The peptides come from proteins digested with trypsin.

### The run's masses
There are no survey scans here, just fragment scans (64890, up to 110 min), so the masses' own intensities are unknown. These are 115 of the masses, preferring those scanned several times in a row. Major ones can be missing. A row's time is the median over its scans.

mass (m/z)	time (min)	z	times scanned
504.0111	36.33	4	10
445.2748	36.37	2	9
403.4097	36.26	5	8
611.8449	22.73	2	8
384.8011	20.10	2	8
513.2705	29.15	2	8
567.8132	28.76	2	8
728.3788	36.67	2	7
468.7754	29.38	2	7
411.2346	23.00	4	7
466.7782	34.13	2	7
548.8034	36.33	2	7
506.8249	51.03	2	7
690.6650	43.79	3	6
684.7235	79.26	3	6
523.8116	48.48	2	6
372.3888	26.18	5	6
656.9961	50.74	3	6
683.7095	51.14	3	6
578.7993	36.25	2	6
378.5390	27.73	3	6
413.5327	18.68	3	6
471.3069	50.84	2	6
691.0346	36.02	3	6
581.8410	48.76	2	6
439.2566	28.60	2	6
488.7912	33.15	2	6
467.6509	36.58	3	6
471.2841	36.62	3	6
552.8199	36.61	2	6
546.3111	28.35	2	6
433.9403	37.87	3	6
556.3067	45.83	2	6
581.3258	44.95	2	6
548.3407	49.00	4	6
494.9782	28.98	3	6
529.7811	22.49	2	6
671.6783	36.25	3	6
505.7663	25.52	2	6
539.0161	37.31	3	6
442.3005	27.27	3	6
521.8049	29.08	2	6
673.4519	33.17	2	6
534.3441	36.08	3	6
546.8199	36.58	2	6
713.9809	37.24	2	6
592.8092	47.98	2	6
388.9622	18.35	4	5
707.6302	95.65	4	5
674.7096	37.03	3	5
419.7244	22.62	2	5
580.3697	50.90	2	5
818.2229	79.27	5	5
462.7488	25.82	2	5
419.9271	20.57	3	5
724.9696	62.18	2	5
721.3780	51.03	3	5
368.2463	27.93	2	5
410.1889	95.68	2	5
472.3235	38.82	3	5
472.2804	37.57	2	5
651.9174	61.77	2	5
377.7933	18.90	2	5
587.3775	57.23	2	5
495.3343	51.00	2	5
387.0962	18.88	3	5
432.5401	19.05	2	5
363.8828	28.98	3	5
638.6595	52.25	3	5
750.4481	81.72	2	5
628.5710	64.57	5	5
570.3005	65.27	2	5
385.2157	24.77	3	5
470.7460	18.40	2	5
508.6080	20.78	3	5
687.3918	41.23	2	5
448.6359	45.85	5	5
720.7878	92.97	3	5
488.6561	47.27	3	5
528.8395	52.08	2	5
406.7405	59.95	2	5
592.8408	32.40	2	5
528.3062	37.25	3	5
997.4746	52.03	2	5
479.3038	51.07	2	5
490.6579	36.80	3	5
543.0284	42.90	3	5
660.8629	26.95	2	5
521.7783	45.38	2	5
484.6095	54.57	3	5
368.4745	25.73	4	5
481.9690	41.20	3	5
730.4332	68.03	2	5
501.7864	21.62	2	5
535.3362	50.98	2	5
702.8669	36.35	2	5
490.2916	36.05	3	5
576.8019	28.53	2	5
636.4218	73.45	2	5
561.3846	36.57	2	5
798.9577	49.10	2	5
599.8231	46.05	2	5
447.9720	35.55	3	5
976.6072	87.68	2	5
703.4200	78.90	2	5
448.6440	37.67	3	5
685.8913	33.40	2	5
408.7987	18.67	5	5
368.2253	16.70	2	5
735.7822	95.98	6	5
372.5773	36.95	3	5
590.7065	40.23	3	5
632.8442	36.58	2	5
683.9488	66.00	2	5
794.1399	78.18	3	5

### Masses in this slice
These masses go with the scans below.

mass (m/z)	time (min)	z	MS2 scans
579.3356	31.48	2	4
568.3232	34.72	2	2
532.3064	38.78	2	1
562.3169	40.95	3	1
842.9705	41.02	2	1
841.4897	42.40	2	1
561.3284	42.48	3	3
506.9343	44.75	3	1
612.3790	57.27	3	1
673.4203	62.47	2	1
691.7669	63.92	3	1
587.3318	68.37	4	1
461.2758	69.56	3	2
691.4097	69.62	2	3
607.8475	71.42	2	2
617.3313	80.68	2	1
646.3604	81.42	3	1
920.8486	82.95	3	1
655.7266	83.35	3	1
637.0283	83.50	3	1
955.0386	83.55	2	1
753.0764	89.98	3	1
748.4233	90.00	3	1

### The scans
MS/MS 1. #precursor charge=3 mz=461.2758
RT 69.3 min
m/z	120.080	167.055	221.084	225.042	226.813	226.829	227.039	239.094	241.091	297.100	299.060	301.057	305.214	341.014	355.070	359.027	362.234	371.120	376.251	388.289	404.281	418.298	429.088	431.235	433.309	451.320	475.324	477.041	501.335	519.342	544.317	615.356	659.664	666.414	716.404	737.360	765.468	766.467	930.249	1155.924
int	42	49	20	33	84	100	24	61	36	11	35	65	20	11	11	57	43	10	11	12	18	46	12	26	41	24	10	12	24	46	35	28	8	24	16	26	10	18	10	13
Likeliest peptide: [TMTpro]-LTFTALQQR 99%
Assignments: Imm-F 120.080, whole tag 305.214, b1+ 418.298, y3+ 431.235, b2-H2O+ 501.335, b2+ 519.342, y4+ 544.317, y5+ 615.356, b3+ 666.414, y6+ 716.404

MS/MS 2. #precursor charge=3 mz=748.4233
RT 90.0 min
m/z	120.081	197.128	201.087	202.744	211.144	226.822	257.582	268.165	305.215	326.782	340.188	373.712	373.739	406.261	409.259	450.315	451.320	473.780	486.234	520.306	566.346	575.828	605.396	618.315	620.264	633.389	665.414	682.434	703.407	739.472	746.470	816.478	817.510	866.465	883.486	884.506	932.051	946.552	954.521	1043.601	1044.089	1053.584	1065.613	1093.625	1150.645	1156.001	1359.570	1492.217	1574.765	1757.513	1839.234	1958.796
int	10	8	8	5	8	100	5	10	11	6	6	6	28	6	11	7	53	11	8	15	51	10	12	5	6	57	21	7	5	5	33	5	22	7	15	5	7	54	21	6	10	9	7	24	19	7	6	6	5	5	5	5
Likeliest peptide: unassigned

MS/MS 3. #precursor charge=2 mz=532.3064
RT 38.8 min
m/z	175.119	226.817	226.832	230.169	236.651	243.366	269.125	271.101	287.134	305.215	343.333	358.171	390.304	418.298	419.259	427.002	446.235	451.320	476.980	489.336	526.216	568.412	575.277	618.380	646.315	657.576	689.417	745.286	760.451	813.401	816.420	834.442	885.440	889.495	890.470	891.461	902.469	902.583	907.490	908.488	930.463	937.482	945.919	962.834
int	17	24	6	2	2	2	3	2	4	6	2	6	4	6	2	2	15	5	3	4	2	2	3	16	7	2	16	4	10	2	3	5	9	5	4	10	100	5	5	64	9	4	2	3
Likeliest peptide: [TMTpro]-IAEAAER 95%
Assignments: y1+ 175.119, y2-NH3+ 287.134, whole tag 305.215, y3-NH3+ 358.171, a1+ 390.304, b1+ 418.298, y4+ 446.235, b2+ 489.336, y5+ 575.277, b3+ 618.380, y6+ 646.315, b4+ 689.417, b5+ 760.451, b6+ 889.495

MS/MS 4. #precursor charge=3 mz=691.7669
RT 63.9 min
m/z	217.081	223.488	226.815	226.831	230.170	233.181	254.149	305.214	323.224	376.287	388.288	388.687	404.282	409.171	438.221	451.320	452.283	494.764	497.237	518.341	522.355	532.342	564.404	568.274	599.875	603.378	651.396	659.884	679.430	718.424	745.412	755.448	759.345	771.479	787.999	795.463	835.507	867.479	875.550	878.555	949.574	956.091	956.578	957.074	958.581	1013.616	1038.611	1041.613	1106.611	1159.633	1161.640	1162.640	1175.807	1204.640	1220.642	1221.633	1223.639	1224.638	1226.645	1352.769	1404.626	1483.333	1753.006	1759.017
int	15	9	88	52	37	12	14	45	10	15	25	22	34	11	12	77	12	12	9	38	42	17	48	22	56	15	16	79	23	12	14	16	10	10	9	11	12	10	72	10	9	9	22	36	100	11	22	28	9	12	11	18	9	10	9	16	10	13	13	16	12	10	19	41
Likeliest peptide: [TMTpro]-VQAK[TMTpro]YPVDLK[TMTpro] 99%
Assignments: whole tag 305.214, a1+ 376.287, b1+ 404.282, y1+ 451.320, b4++ 518.341, b2+ 532.342, y2+ 564.404, b5++ 599.875, b3+ 603.378, y3+ 679.430, b8++ 755.448, y8++ 771.479, int QAK[TMTpro]Y 795.463, y9++ 835.507, y5+ 875.550, y6+ 1038.611

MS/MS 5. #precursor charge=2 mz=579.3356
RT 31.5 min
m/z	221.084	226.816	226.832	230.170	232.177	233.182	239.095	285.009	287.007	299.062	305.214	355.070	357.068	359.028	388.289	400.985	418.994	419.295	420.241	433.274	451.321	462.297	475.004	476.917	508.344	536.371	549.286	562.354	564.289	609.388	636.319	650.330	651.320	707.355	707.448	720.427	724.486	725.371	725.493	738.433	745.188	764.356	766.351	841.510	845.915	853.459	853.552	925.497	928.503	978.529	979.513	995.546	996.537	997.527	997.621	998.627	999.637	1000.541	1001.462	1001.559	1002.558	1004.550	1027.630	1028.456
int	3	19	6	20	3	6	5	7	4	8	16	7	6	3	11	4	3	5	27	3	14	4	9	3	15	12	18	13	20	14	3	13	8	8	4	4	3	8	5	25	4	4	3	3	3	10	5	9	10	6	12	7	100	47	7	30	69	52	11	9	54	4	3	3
Likeliest peptide: unidentified

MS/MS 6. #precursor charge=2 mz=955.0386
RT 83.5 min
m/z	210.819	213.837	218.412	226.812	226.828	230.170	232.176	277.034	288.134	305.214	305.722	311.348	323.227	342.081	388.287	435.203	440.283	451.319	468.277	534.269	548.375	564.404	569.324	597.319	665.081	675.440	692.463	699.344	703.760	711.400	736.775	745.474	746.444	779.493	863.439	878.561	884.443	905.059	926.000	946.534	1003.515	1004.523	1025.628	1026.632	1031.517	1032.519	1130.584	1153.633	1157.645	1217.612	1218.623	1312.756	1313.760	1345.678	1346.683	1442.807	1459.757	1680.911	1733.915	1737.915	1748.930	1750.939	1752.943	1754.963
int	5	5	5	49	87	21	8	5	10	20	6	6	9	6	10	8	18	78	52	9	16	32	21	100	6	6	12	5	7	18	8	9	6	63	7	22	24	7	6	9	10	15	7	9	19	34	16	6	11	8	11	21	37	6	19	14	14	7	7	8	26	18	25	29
Likeliest peptide: [TMTpro]-YEPW[Trp->Kynurenin]FVSQIK[TMTpro] 90%
Assignments: int PW[Trp->Kynurenin] 288.134, whole tag 305.214, int PW[Trp->Kynurenin]F 435.203, a1+ 440.283, y1+ 451.319, b1+ 468.277, int PW[Trp->Kynurenin]FV 534.269, y2+ 564.404, a2+ 569.324, b2+ 597.319, y3-NH3+ 675.440, y3+ 692.463, y4+ 779.493, y5+ 878.561, b4+ 884.443, precursor-NH3++ 946.534, a5+ 1003.515, y6+ 1025.628, y6+ isotope 1026.632, b5+ 1031.517, b6+ 1130.584, b7+ 1217.612, b7+ isotope 1218.623, y8+ 1312.756, b8+ 1345.678

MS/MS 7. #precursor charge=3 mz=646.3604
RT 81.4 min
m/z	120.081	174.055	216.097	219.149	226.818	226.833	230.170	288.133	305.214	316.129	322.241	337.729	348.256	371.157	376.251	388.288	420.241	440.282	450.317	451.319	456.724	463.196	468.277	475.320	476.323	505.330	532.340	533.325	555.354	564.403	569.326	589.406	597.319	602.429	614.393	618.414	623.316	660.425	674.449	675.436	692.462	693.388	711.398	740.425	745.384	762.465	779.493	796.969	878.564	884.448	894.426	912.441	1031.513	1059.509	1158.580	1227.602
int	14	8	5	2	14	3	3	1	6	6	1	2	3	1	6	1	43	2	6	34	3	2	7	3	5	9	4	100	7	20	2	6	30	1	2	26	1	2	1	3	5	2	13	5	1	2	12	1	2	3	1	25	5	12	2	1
Relative to scan 6, the neutral mass is about 28.00 Da heavier. Shared peaks include that scan's b1+, b2+, y1+, y2+, y3+, y4+ and y5+. Shifted by that mass: scan 6's b4+ to 912.441, b5+ to 1059.509, b6+ to 1158.580.
Likeliest peptide: [TMTpro]-YEPW[Dioxidation]FVSQIK[TMTpro] 90%
Assignments: Imm-F 120.081, whole tag 305.214, a1+ 440.282, y1+ 451.319, int PW[Dioxidation]F 463.196, b1+ 468.277, y2+ 564.403, a2+ 569.326, b2+ 597.319, y3-H2O+ 674.449, y3-NH3+ 675.436, y3+ 692.462, y4-NH3+ 762.465, y4+ 779.493, y5+ 878.564, a4+ 884.448, b4-H2O+ 894.426, b4+ 912.441, a5+ 1031.513, b5+ 1059.509, b6+ 1158.580, b7-H2O+ 1227.602

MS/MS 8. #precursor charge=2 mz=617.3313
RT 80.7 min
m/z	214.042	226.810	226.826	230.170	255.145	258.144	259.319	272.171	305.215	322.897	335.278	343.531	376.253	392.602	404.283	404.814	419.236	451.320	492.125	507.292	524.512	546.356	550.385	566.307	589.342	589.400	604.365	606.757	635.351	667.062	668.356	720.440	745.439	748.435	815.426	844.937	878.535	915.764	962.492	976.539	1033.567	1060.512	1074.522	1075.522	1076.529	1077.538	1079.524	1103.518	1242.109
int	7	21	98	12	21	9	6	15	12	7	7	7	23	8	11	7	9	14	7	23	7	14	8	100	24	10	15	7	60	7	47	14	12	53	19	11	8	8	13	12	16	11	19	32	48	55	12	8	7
Likeliest peptide: [TMTpro]-TFDFFPR 35%; else anything else 65%
Assignments: y2-NH3+ 255.145, y2+ 272.171, whole tag 305.215, y3+ 419.236, y4+ 566.307, b3+ 668.356, b4+ 815.426, b5+ 962.492

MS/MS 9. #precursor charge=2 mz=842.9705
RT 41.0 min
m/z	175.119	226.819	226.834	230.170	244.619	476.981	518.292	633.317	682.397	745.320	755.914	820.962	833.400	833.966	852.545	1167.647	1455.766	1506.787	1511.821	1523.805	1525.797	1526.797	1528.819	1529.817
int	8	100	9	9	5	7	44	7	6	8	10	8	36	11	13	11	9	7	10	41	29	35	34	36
Likeliest peptide: [TMTpro]-K[TMTpro]DAEDTLER 98%
Assignments: y1+ 175.119, y4+ 518.292, y5+ 633.317, b8++ 755.914, y7+ 833.400, precursor-H2O++ 833.966, b2+ 852.545, b5+ 1167.647

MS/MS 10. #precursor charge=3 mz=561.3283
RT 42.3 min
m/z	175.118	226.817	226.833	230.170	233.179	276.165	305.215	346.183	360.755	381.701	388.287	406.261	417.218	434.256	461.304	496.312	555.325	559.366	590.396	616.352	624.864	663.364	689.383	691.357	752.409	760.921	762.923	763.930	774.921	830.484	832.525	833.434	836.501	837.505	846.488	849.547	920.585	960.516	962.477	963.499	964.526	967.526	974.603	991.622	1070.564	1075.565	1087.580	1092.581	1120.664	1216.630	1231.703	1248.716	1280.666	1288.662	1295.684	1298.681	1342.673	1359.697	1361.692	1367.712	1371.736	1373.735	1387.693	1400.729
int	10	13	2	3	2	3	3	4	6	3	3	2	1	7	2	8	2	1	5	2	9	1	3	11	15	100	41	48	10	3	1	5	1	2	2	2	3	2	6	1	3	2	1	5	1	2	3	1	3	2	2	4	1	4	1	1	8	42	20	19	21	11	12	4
Likeliest peptide: [TMTpro]-EQEAAELK[TMTpro]R 99%
Assignments: y1+ 175.118, whole tag 305.215, y3++ 360.755, a1+ 406.261, b1+ 434.256, y6++ 496.312, precursor-H2O+++ 555.325, y2-NH3+ 590.396, y8-NH3++ 616.352, y8++ 624.864, a3+ 663.364, b3+ 691.357, y4-NH3+ 832.525, b5+ 833.434, y4+ 849.547, y5+ 920.585, b6+ 962.477, y6-NH3+ 974.603, y6+ 991.622, b7+ 1075.565, y7+ 1120.664, y8-NH3+ 1231.703, y8+ 1248.716

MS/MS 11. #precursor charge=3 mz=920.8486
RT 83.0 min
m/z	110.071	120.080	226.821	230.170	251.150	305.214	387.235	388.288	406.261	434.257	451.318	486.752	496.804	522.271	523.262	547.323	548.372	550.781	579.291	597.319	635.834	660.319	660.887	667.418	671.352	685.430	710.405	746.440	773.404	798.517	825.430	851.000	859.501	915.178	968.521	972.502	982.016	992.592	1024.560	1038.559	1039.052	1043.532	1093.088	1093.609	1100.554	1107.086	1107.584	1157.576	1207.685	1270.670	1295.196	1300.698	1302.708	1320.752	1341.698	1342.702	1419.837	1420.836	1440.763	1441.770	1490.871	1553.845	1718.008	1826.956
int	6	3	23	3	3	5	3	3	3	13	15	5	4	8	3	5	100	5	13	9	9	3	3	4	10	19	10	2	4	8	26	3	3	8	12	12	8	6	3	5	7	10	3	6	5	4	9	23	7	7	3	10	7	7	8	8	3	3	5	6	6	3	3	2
Likeliest peptide: [TMTpro]-EYLDFAGGIAVLNTGHLHPK[TMTpro] 99%
Assignments: Imm-H 110.071, Imm-F 120.080, int HL 251.150, whole tag 305.214, a1+ 406.261, b1+ 434.257, y1+ 451.318, y6++ 496.804, y7++ 547.323, y2+ 548.372, b2+ 597.319, y9++ 660.887, y3-H2O+ 667.418, y3+ 685.430, b3+ 710.405, y4+ 798.517, b4+ 825.430, y14-NH3++ 851.000, y14++ 859.501, precursor-NH3+++ 915.178, b5+ 972.502, b16++ 982.016, y6+ 992.592, b17++ 1038.559, b17++ isotope 1039.052, b6+ 1043.532, b7+ 1100.554, b18++ 1107.086, b18++ isotope 1107.584, b8+ 1157.576, y8+ 1207.685, b9+ 1270.670, b10+ 1341.698, b10+ isotope 1342.702, y10+ 1419.837, y10+ isotope 1420.836, b11+ 1440.763, b11+ isotope 1441.770, y11+ 1490.871, b12+ 1553.845, y14+ 1718.008

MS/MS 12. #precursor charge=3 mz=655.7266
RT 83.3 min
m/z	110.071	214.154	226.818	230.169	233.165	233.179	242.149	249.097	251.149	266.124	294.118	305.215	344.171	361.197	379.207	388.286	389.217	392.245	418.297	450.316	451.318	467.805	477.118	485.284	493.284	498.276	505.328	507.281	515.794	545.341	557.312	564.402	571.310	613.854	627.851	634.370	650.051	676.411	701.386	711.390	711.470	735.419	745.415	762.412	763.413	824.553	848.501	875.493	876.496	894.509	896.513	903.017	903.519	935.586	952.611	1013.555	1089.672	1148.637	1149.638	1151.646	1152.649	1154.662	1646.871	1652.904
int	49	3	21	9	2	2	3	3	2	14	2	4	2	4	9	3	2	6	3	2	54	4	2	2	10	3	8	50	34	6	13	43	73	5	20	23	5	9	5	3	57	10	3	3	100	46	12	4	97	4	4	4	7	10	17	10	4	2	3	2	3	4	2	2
Likeliest peptide: [TMTpro]-SLEEIHQLFLK[TMTpro] 99%
Assignments: Imm-H 110.071, int QL-CO 214.154, int QL 242.149, int IH 251.149, int HQ 266.124, whole tag 305.215, int IHQ 379.207, int QLF 389.217, b1+ 392.245, y1+ 451.318, b6-H2O++ 498.276, b2+ 505.328, b6++ 507.281, y6++ 545.341, y2+ 564.402, b7++ 571.310, b8++ 627.851, b3+ 634.370, precursor-NH3+++ 650.051, b9++ 701.386, y3+ 711.470, a4+ 735.419, b4+ 763.413, y4+ 824.553, a5+ 848.501, b5+ 876.496, y5-NH3+ 935.586, y5+ 952.611, b6+ 1013.555, y6+ 1089.672

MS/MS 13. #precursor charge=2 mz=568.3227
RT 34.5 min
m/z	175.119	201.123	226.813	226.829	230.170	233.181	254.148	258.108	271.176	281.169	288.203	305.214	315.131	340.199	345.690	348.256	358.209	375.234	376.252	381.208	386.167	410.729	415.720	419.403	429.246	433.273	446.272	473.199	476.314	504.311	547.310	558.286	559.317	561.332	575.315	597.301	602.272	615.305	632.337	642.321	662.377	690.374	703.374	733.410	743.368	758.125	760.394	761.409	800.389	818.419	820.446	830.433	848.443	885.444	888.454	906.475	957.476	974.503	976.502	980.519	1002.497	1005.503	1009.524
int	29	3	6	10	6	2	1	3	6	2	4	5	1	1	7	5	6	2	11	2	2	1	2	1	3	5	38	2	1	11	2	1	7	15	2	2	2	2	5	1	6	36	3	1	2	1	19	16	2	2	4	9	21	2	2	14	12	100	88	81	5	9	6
Likeliest peptide: [TMTpro]-AGAGEASLR 99%
Assignments: y1+ 175.119, int AGE 258.108, y2-NH3+ 271.176, y2+ 288.203, whole tag 305.214, int GAGE 315.131, a1+ 348.256, y3-NH3+ 358.209, y3+ 375.234, b1+ 376.252, y4-NH3+ 429.246, b2+ 433.273, y4+ 446.272, a3+ 476.314, b3+ 504.311, y5-NH3+ 558.286, precursor-H2O++ 559.317, b4+ 561.332, y5+ 575.315, y6-NH3+ 615.305, y6+ 632.337, a5+ 662.377, b5+ 690.374, y7+ 703.374, y8-NH3+ 743.368, y8+ 760.394, b6+ 761.409, a7+ 820.446, b7-H2O+ 830.433, b7+ 848.443

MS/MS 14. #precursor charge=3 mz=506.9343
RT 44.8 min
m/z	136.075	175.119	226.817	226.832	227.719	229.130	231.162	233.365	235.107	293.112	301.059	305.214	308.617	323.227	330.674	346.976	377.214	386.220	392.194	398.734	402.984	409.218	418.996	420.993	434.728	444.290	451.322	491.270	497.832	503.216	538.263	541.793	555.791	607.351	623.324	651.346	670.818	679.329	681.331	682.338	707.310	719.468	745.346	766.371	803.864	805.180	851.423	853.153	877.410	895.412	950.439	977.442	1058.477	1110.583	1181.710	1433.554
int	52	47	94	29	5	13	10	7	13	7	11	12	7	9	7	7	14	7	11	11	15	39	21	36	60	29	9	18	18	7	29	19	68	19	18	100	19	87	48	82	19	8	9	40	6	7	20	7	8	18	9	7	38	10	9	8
Likeliest peptide: [TMTpro]-RYEDLEYAR 99%
Assignments: Imm-Y 136.075, y1+ 175.119, y2-NH3+ 229.130, b1++ 231.162, int YA 235.107, int YE 293.112, whole tag 305.214, b3++ 377.214, y3-NH3+ 392.194, y3+ 409.218, b4++ 434.728, b5++ 491.270, y4+ 538.263, b6++ 555.791, b2-NH3+ 607.351, y5+ 651.346, y6+ 766.371, b4-NH3+ 851.423, y7-H2O+ 877.410, y7+ 895.412, y8+ 1058.477, b6+ 1110.583

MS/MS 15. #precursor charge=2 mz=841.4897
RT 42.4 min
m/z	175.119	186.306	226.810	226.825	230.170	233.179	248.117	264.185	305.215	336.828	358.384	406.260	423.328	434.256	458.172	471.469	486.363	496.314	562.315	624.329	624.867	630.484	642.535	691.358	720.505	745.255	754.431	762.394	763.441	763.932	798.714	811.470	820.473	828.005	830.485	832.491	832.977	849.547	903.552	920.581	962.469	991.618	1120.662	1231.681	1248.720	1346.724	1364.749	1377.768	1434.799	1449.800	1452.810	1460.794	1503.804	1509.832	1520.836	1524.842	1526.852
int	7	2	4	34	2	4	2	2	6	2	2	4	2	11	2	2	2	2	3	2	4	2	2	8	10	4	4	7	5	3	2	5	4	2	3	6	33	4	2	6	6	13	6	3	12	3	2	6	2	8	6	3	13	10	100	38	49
The same neutral mass as scan 10, at another charge and at about the same time. The peaks in common include that scan's y1+, y4+, y5+, y6+, y6++, y7+, y8+ and y8++.
Likeliest peptide: [TMTpro]-EQEAAELK[TMTpro]R 99%
Assignments: y1+ 175.119, whole tag 305.215, a1+ 406.260, b1+ 434.256, y6++ 496.314, b2+ 562.315, y8++ 624.867, b3+ 691.358, y3+ 720.505, b8++ 754.431, b4+ 762.394, precursor-H2O++ 832.491, precursor-NH3++ 832.977, y4+ 849.547, y5-NH3+ 903.552, y5+ 920.581, b6+ 962.469, y6+ 991.618, y7+ 1120.662, y8+ 1248.720

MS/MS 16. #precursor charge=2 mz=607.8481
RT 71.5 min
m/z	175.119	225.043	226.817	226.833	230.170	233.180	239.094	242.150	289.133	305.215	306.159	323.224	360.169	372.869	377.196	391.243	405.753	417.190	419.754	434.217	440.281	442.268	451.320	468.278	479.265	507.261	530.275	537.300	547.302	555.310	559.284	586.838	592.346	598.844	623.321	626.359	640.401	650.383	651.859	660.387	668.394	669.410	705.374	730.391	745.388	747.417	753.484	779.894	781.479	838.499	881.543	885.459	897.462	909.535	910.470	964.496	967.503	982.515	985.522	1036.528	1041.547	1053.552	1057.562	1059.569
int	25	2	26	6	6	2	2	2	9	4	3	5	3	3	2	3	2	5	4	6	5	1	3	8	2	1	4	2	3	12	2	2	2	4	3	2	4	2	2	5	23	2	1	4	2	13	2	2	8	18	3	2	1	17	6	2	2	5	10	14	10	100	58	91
Likeliest peptide: [TMTpro]-YSLLGAMR 99%
Assignments: y1+ 175.119, int LGA 242.150, y2-NH3+ 289.133, whole tag 305.215, y2+ 306.159, y3-NH3+ 360.169, y3+ 377.196, y4-NH3+ 417.190, y4+ 434.217, a1+ 440.281, b1+ 468.278, y5-NH3+ 530.275, b2-H2O+ 537.300, y5+ 547.302, b2+ 555.310, precursor-H2O++ 598.844, a3+ 640.401, b3-H2O+ 650.383, y6+ 660.387, b3+ 668.394, y7-NH3+ 730.391, y7+ 747.417, a4+ 753.484, b4+ 781.479, b5+ 838.499, a6+ 881.543, b6+ 909.535

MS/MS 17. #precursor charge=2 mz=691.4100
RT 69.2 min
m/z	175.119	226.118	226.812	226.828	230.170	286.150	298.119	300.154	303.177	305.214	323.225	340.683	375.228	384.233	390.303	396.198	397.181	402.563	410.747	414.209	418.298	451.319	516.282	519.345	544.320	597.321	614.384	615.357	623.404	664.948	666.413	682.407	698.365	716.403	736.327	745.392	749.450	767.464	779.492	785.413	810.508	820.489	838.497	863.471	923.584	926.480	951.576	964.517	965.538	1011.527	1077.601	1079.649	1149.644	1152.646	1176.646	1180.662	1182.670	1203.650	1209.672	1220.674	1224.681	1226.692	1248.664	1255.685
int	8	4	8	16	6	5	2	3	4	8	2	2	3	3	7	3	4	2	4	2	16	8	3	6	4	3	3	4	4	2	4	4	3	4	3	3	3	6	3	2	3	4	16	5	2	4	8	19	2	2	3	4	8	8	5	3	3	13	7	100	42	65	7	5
Same neutral mass as scan 1, in a different charge state and at about the same time. Shared peaks include that scan's b1+, b2+, b3+, y4+, y5+ and y6+.
Likeliest peptide: [TMTpro]-LTFTALQQR 99%
Assignments: y1+ 175.119, y2-NH3+ 286.150, y2+ 303.177, whole tag 305.214, a1+ 390.303, y3-NH3+ 414.209, b1+ 418.298, b2+ 519.345, y4+ 544.320, y5+ 615.357, b3+ 666.413, precursor-H2O++ 682.407, y6+ 716.403, b4-H2O+ 749.450, b4+ 767.464, a5+ 810.508, b5-H2O+ 820.489, b5+ 838.497, y7+ 863.471, a6+ 923.584, b6+ 951.576, y8+ 964.517, b7+ 1079.649

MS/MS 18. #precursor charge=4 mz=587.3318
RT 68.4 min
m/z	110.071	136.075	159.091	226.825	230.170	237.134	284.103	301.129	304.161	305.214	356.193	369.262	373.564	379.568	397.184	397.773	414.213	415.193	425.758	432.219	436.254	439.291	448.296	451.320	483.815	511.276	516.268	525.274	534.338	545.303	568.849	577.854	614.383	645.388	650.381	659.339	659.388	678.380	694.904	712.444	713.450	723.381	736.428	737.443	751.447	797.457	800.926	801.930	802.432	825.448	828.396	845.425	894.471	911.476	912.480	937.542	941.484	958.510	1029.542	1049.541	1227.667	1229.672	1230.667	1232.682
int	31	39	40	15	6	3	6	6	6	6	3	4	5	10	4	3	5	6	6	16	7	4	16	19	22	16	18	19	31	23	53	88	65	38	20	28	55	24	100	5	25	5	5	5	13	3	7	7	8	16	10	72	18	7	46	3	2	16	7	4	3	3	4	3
Likeliest peptide: [TMTpro]-K[TMTpro]GTATSYAIWNLQER 99%
Assignments: Imm-Y 136.075, Imm-W 159.091, int WN 301.129, y2+ 304.161, whole tag 305.214, int NLQ 356.193, b1++ 369.262, b2++ 397.773, y3-H2O+ 414.213, y3-NH3+ 415.193, y3+ 432.219, b3-H2O++ 439.291, b3++ 448.296, b4++ 483.815, b5++ 534.338, y4+ 545.303, b6-H2O++ 568.849, b6++ 577.854, b7-H2O++ 650.381, b7++ 659.388, b8++ 694.904, b9++ 751.447, y6-NH3+ 828.396, y6+ 845.425, y7-NH3+ 941.484, y7+ 958.510, y8+ 1029.542

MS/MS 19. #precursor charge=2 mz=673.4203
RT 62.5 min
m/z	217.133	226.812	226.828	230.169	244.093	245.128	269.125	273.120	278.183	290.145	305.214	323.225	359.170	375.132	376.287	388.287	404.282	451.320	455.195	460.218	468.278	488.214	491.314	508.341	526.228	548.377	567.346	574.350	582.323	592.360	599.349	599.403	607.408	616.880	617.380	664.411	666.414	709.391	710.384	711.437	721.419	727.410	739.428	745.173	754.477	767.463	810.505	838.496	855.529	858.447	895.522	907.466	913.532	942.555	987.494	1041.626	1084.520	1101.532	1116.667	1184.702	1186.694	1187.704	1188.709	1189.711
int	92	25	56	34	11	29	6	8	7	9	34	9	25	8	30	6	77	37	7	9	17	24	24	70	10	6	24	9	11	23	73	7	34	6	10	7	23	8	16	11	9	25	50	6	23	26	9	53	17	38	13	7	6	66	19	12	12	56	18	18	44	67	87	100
Likeliest peptide: [TMTpro]-VSTFVGK[TMTpro] 99%
Assignments: whole tag 305.214, a1+ 376.287, b1+ 404.282, y1+ 451.320, b2+ 491.314, y2+ 508.341, b3-H2O+ 574.350, b3+ 592.360, y3+ 607.408, precursor-H2O++ 664.411, a4+ 711.437, b4-H2O+ 721.419, b4+ 739.428, y4+ 754.477, a5+ 810.505, b5+ 838.496, y5+ 855.529, b6+ 895.522, y6+ 942.555

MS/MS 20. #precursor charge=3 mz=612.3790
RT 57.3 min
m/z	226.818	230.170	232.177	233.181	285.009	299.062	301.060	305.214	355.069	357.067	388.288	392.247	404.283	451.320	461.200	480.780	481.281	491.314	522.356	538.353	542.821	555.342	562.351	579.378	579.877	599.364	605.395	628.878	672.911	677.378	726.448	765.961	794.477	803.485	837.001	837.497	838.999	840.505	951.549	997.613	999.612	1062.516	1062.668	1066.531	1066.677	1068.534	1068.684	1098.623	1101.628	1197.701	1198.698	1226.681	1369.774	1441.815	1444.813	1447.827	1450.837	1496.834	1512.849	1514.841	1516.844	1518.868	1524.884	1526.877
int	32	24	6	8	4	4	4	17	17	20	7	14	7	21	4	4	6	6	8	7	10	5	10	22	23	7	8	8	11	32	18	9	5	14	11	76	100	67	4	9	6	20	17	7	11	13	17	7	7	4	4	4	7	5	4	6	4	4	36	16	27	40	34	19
Likeliest peptide: [TMTpro]-SVADK[TMTpro]FGAK[TMTpro] 99%
Assignments: whole tag 305.214, b1+ 392.247, y1+ 451.320, b2+ 491.314, y2+ 522.356, b5++ 555.342, b3+ 562.351, y3+ 579.378, y5++ 579.877, b6++ 628.878, y7++ 672.911, b4+ 677.378, y4+ 726.448

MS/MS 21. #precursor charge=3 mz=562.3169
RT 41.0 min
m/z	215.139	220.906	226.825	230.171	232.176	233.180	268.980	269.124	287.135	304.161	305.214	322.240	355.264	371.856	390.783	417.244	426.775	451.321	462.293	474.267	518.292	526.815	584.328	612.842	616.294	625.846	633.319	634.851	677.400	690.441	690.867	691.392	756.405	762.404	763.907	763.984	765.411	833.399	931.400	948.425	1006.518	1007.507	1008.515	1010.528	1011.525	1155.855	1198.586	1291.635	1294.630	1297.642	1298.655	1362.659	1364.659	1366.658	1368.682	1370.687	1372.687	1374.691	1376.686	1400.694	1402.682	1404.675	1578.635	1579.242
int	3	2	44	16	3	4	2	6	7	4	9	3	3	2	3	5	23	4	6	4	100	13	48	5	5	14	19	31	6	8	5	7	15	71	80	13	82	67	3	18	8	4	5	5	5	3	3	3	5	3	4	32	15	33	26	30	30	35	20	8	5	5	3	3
Same neutral mass as scan 9, in a different charge state and at about the same time. The peaks in common include scan 9's y4+, y5+ and y7+.
Likeliest peptide: [TMTpro]-K[TMTpro]DAEDTLER 99%
Assignments: y2-NH3+ 287.135, y2+ 304.161, whole tag 305.214, y3+ 417.244, b2++ 426.775, b3++ 462.293, y4+ 518.292, b4++ 526.815, b5++ 584.328, y5-NH3+ 616.294, b6-H2O++ 625.846, y5+ 633.319, b6++ 634.851, b7++ 691.392, y7+ 833.399, y8-NH3+ 931.400, y8+ 948.425

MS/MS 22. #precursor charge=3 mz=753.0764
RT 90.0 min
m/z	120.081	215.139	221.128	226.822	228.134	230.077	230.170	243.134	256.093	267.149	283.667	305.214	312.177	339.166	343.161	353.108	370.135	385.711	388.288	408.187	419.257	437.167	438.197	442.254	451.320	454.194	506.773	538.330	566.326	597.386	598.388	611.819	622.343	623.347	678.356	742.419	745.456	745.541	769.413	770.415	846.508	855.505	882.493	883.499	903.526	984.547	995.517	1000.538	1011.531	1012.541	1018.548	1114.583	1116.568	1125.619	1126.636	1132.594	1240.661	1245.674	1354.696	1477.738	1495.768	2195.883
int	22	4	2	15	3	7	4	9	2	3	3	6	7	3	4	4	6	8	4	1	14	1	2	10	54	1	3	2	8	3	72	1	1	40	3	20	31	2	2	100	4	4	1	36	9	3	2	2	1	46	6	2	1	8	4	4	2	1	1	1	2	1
Likeliest peptide: [TMTpro]-NFGFIELNDGTFFK[TMTpro] 99%
Assignments: Imm-F 120.081, int IE-CO 215.139, int LN 228.134, int ND 230.077, int IE 243.134, whole tag 305.214, int LND 343.161, b1+ 419.257, y1+ 451.320, a2+ 538.330, b2+ 566.326, y2+ 598.388, b3+ 623.347, a4+ 742.419, y3+ 745.456, b4+ 770.415, y4+ 846.508, a5+ 855.505, b5+ 883.499, y5+ 903.526, a6+ 984.547, b6-NH3+ 995.517, y6-H2O+ 1000.538, b6+ 1012.541, y6+ 1018.548, y7-H2O+ 1114.583, b7+ 1125.619, y7+ 1132.594, y8+ 1245.674, b9+ 1354.696

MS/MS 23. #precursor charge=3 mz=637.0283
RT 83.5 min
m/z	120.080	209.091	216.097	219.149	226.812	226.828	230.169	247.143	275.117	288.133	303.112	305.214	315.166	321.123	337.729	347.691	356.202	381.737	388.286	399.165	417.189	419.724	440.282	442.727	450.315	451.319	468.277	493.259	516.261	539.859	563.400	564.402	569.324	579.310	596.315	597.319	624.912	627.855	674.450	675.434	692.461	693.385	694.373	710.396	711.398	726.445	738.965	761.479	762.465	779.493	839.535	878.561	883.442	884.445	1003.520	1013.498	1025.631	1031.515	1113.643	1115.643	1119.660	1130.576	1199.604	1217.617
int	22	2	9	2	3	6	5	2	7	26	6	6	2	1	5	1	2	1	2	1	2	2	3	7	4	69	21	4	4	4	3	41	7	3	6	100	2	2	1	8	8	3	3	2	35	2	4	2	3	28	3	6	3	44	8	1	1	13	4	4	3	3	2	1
The same neutral mass as scan 6, at another charge and at about the same time. Shared peaks include scan 6's b6+, b7+, y1+, y2+, y3+, y4+, y5+ and y6+.
Likeliest peptide: [TMTpro]-YEPW[Trp->Kynurenin]FVSQIK[TMTpro] 90%
Assignments: Imm-F 120.080, int SQ 216.097, int FV-CO 219.149, int FV 247.143, int PW[Trp->Kynurenin] 288.133, whole tag 305.214, int VSQ 315.166, y4-NH3++ 381.737, a1+ 440.282, y1+ 451.319, b1+ 468.277, y2+ 564.402, a2+ 569.324, b2-H2O+ 579.310, b2+ 597.319, y3-H2O+ 674.450, y3-NH3+ 675.434, y3+ 692.461, b3+ 694.373, y4-H2O+ 761.479, y4-NH3+ 762.465, y4+ 779.493, y5+ 878.561, b4+ 884.445, a5+ 1003.520, b5-H2O+ 1013.498, y6+ 1025.631, b5+ 1031.515, b6+ 1130.576, b7-H2O+ 1199.604, b7+ 1217.617

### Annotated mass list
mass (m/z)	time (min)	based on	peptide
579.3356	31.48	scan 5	unknown
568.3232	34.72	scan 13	[TMTpro]-AGAGEASLR
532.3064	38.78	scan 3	[TMTpro]-IAEAAER
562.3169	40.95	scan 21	[TMTpro]-K[TMTpro]DAEDTLER
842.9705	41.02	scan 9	[TMTpro]-K[TMTpro]DAEDTLER
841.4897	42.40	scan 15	[TMTpro]-EQEAAELK[TMTpro]R
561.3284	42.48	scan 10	[TMTpro]-EQEAAELK[TMTpro]R
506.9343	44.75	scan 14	[TMTpro]-RYEDLEYAR
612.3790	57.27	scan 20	[TMTpro]-SVADK[TMTpro]FGAK[TMTpro]
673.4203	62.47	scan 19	[TMTpro]-VSTFVGK[TMTpro]
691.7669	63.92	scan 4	[TMTpro]-VQAK[TMTpro]YPVDLK[TMTpro]
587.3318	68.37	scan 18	[TMTpro]-K[TMTpro]GTATSYAIWNLQER
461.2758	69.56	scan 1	[TMTpro]-LTFTALQQR
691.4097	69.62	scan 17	[TMTpro]-LTFTALQQR
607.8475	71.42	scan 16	[TMTpro]-YSLLGAMR
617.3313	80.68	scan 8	[TMTpro]-TFDFFPR (only a guess)
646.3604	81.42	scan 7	[TMTpro]-YEPW[Dioxidation]FVSQIK[TMTpro]
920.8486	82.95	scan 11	[TMTpro]-EYLDFAGGIAVLNTGHLHPK[TMTpro]
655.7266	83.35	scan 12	[TMTpro]-SLEEIHQLFLK[TMTpro]
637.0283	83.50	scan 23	[TMTpro]-YEPW[Trp->Kynurenin]FVSQIK[TMTpro]
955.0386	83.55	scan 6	[TMTpro]-YEPW[Trp->Kynurenin]FVSQIK[TMTpro]
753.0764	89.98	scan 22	[TMTpro]-NFGFIELNDGTFFK[TMTpro]
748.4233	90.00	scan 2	unknown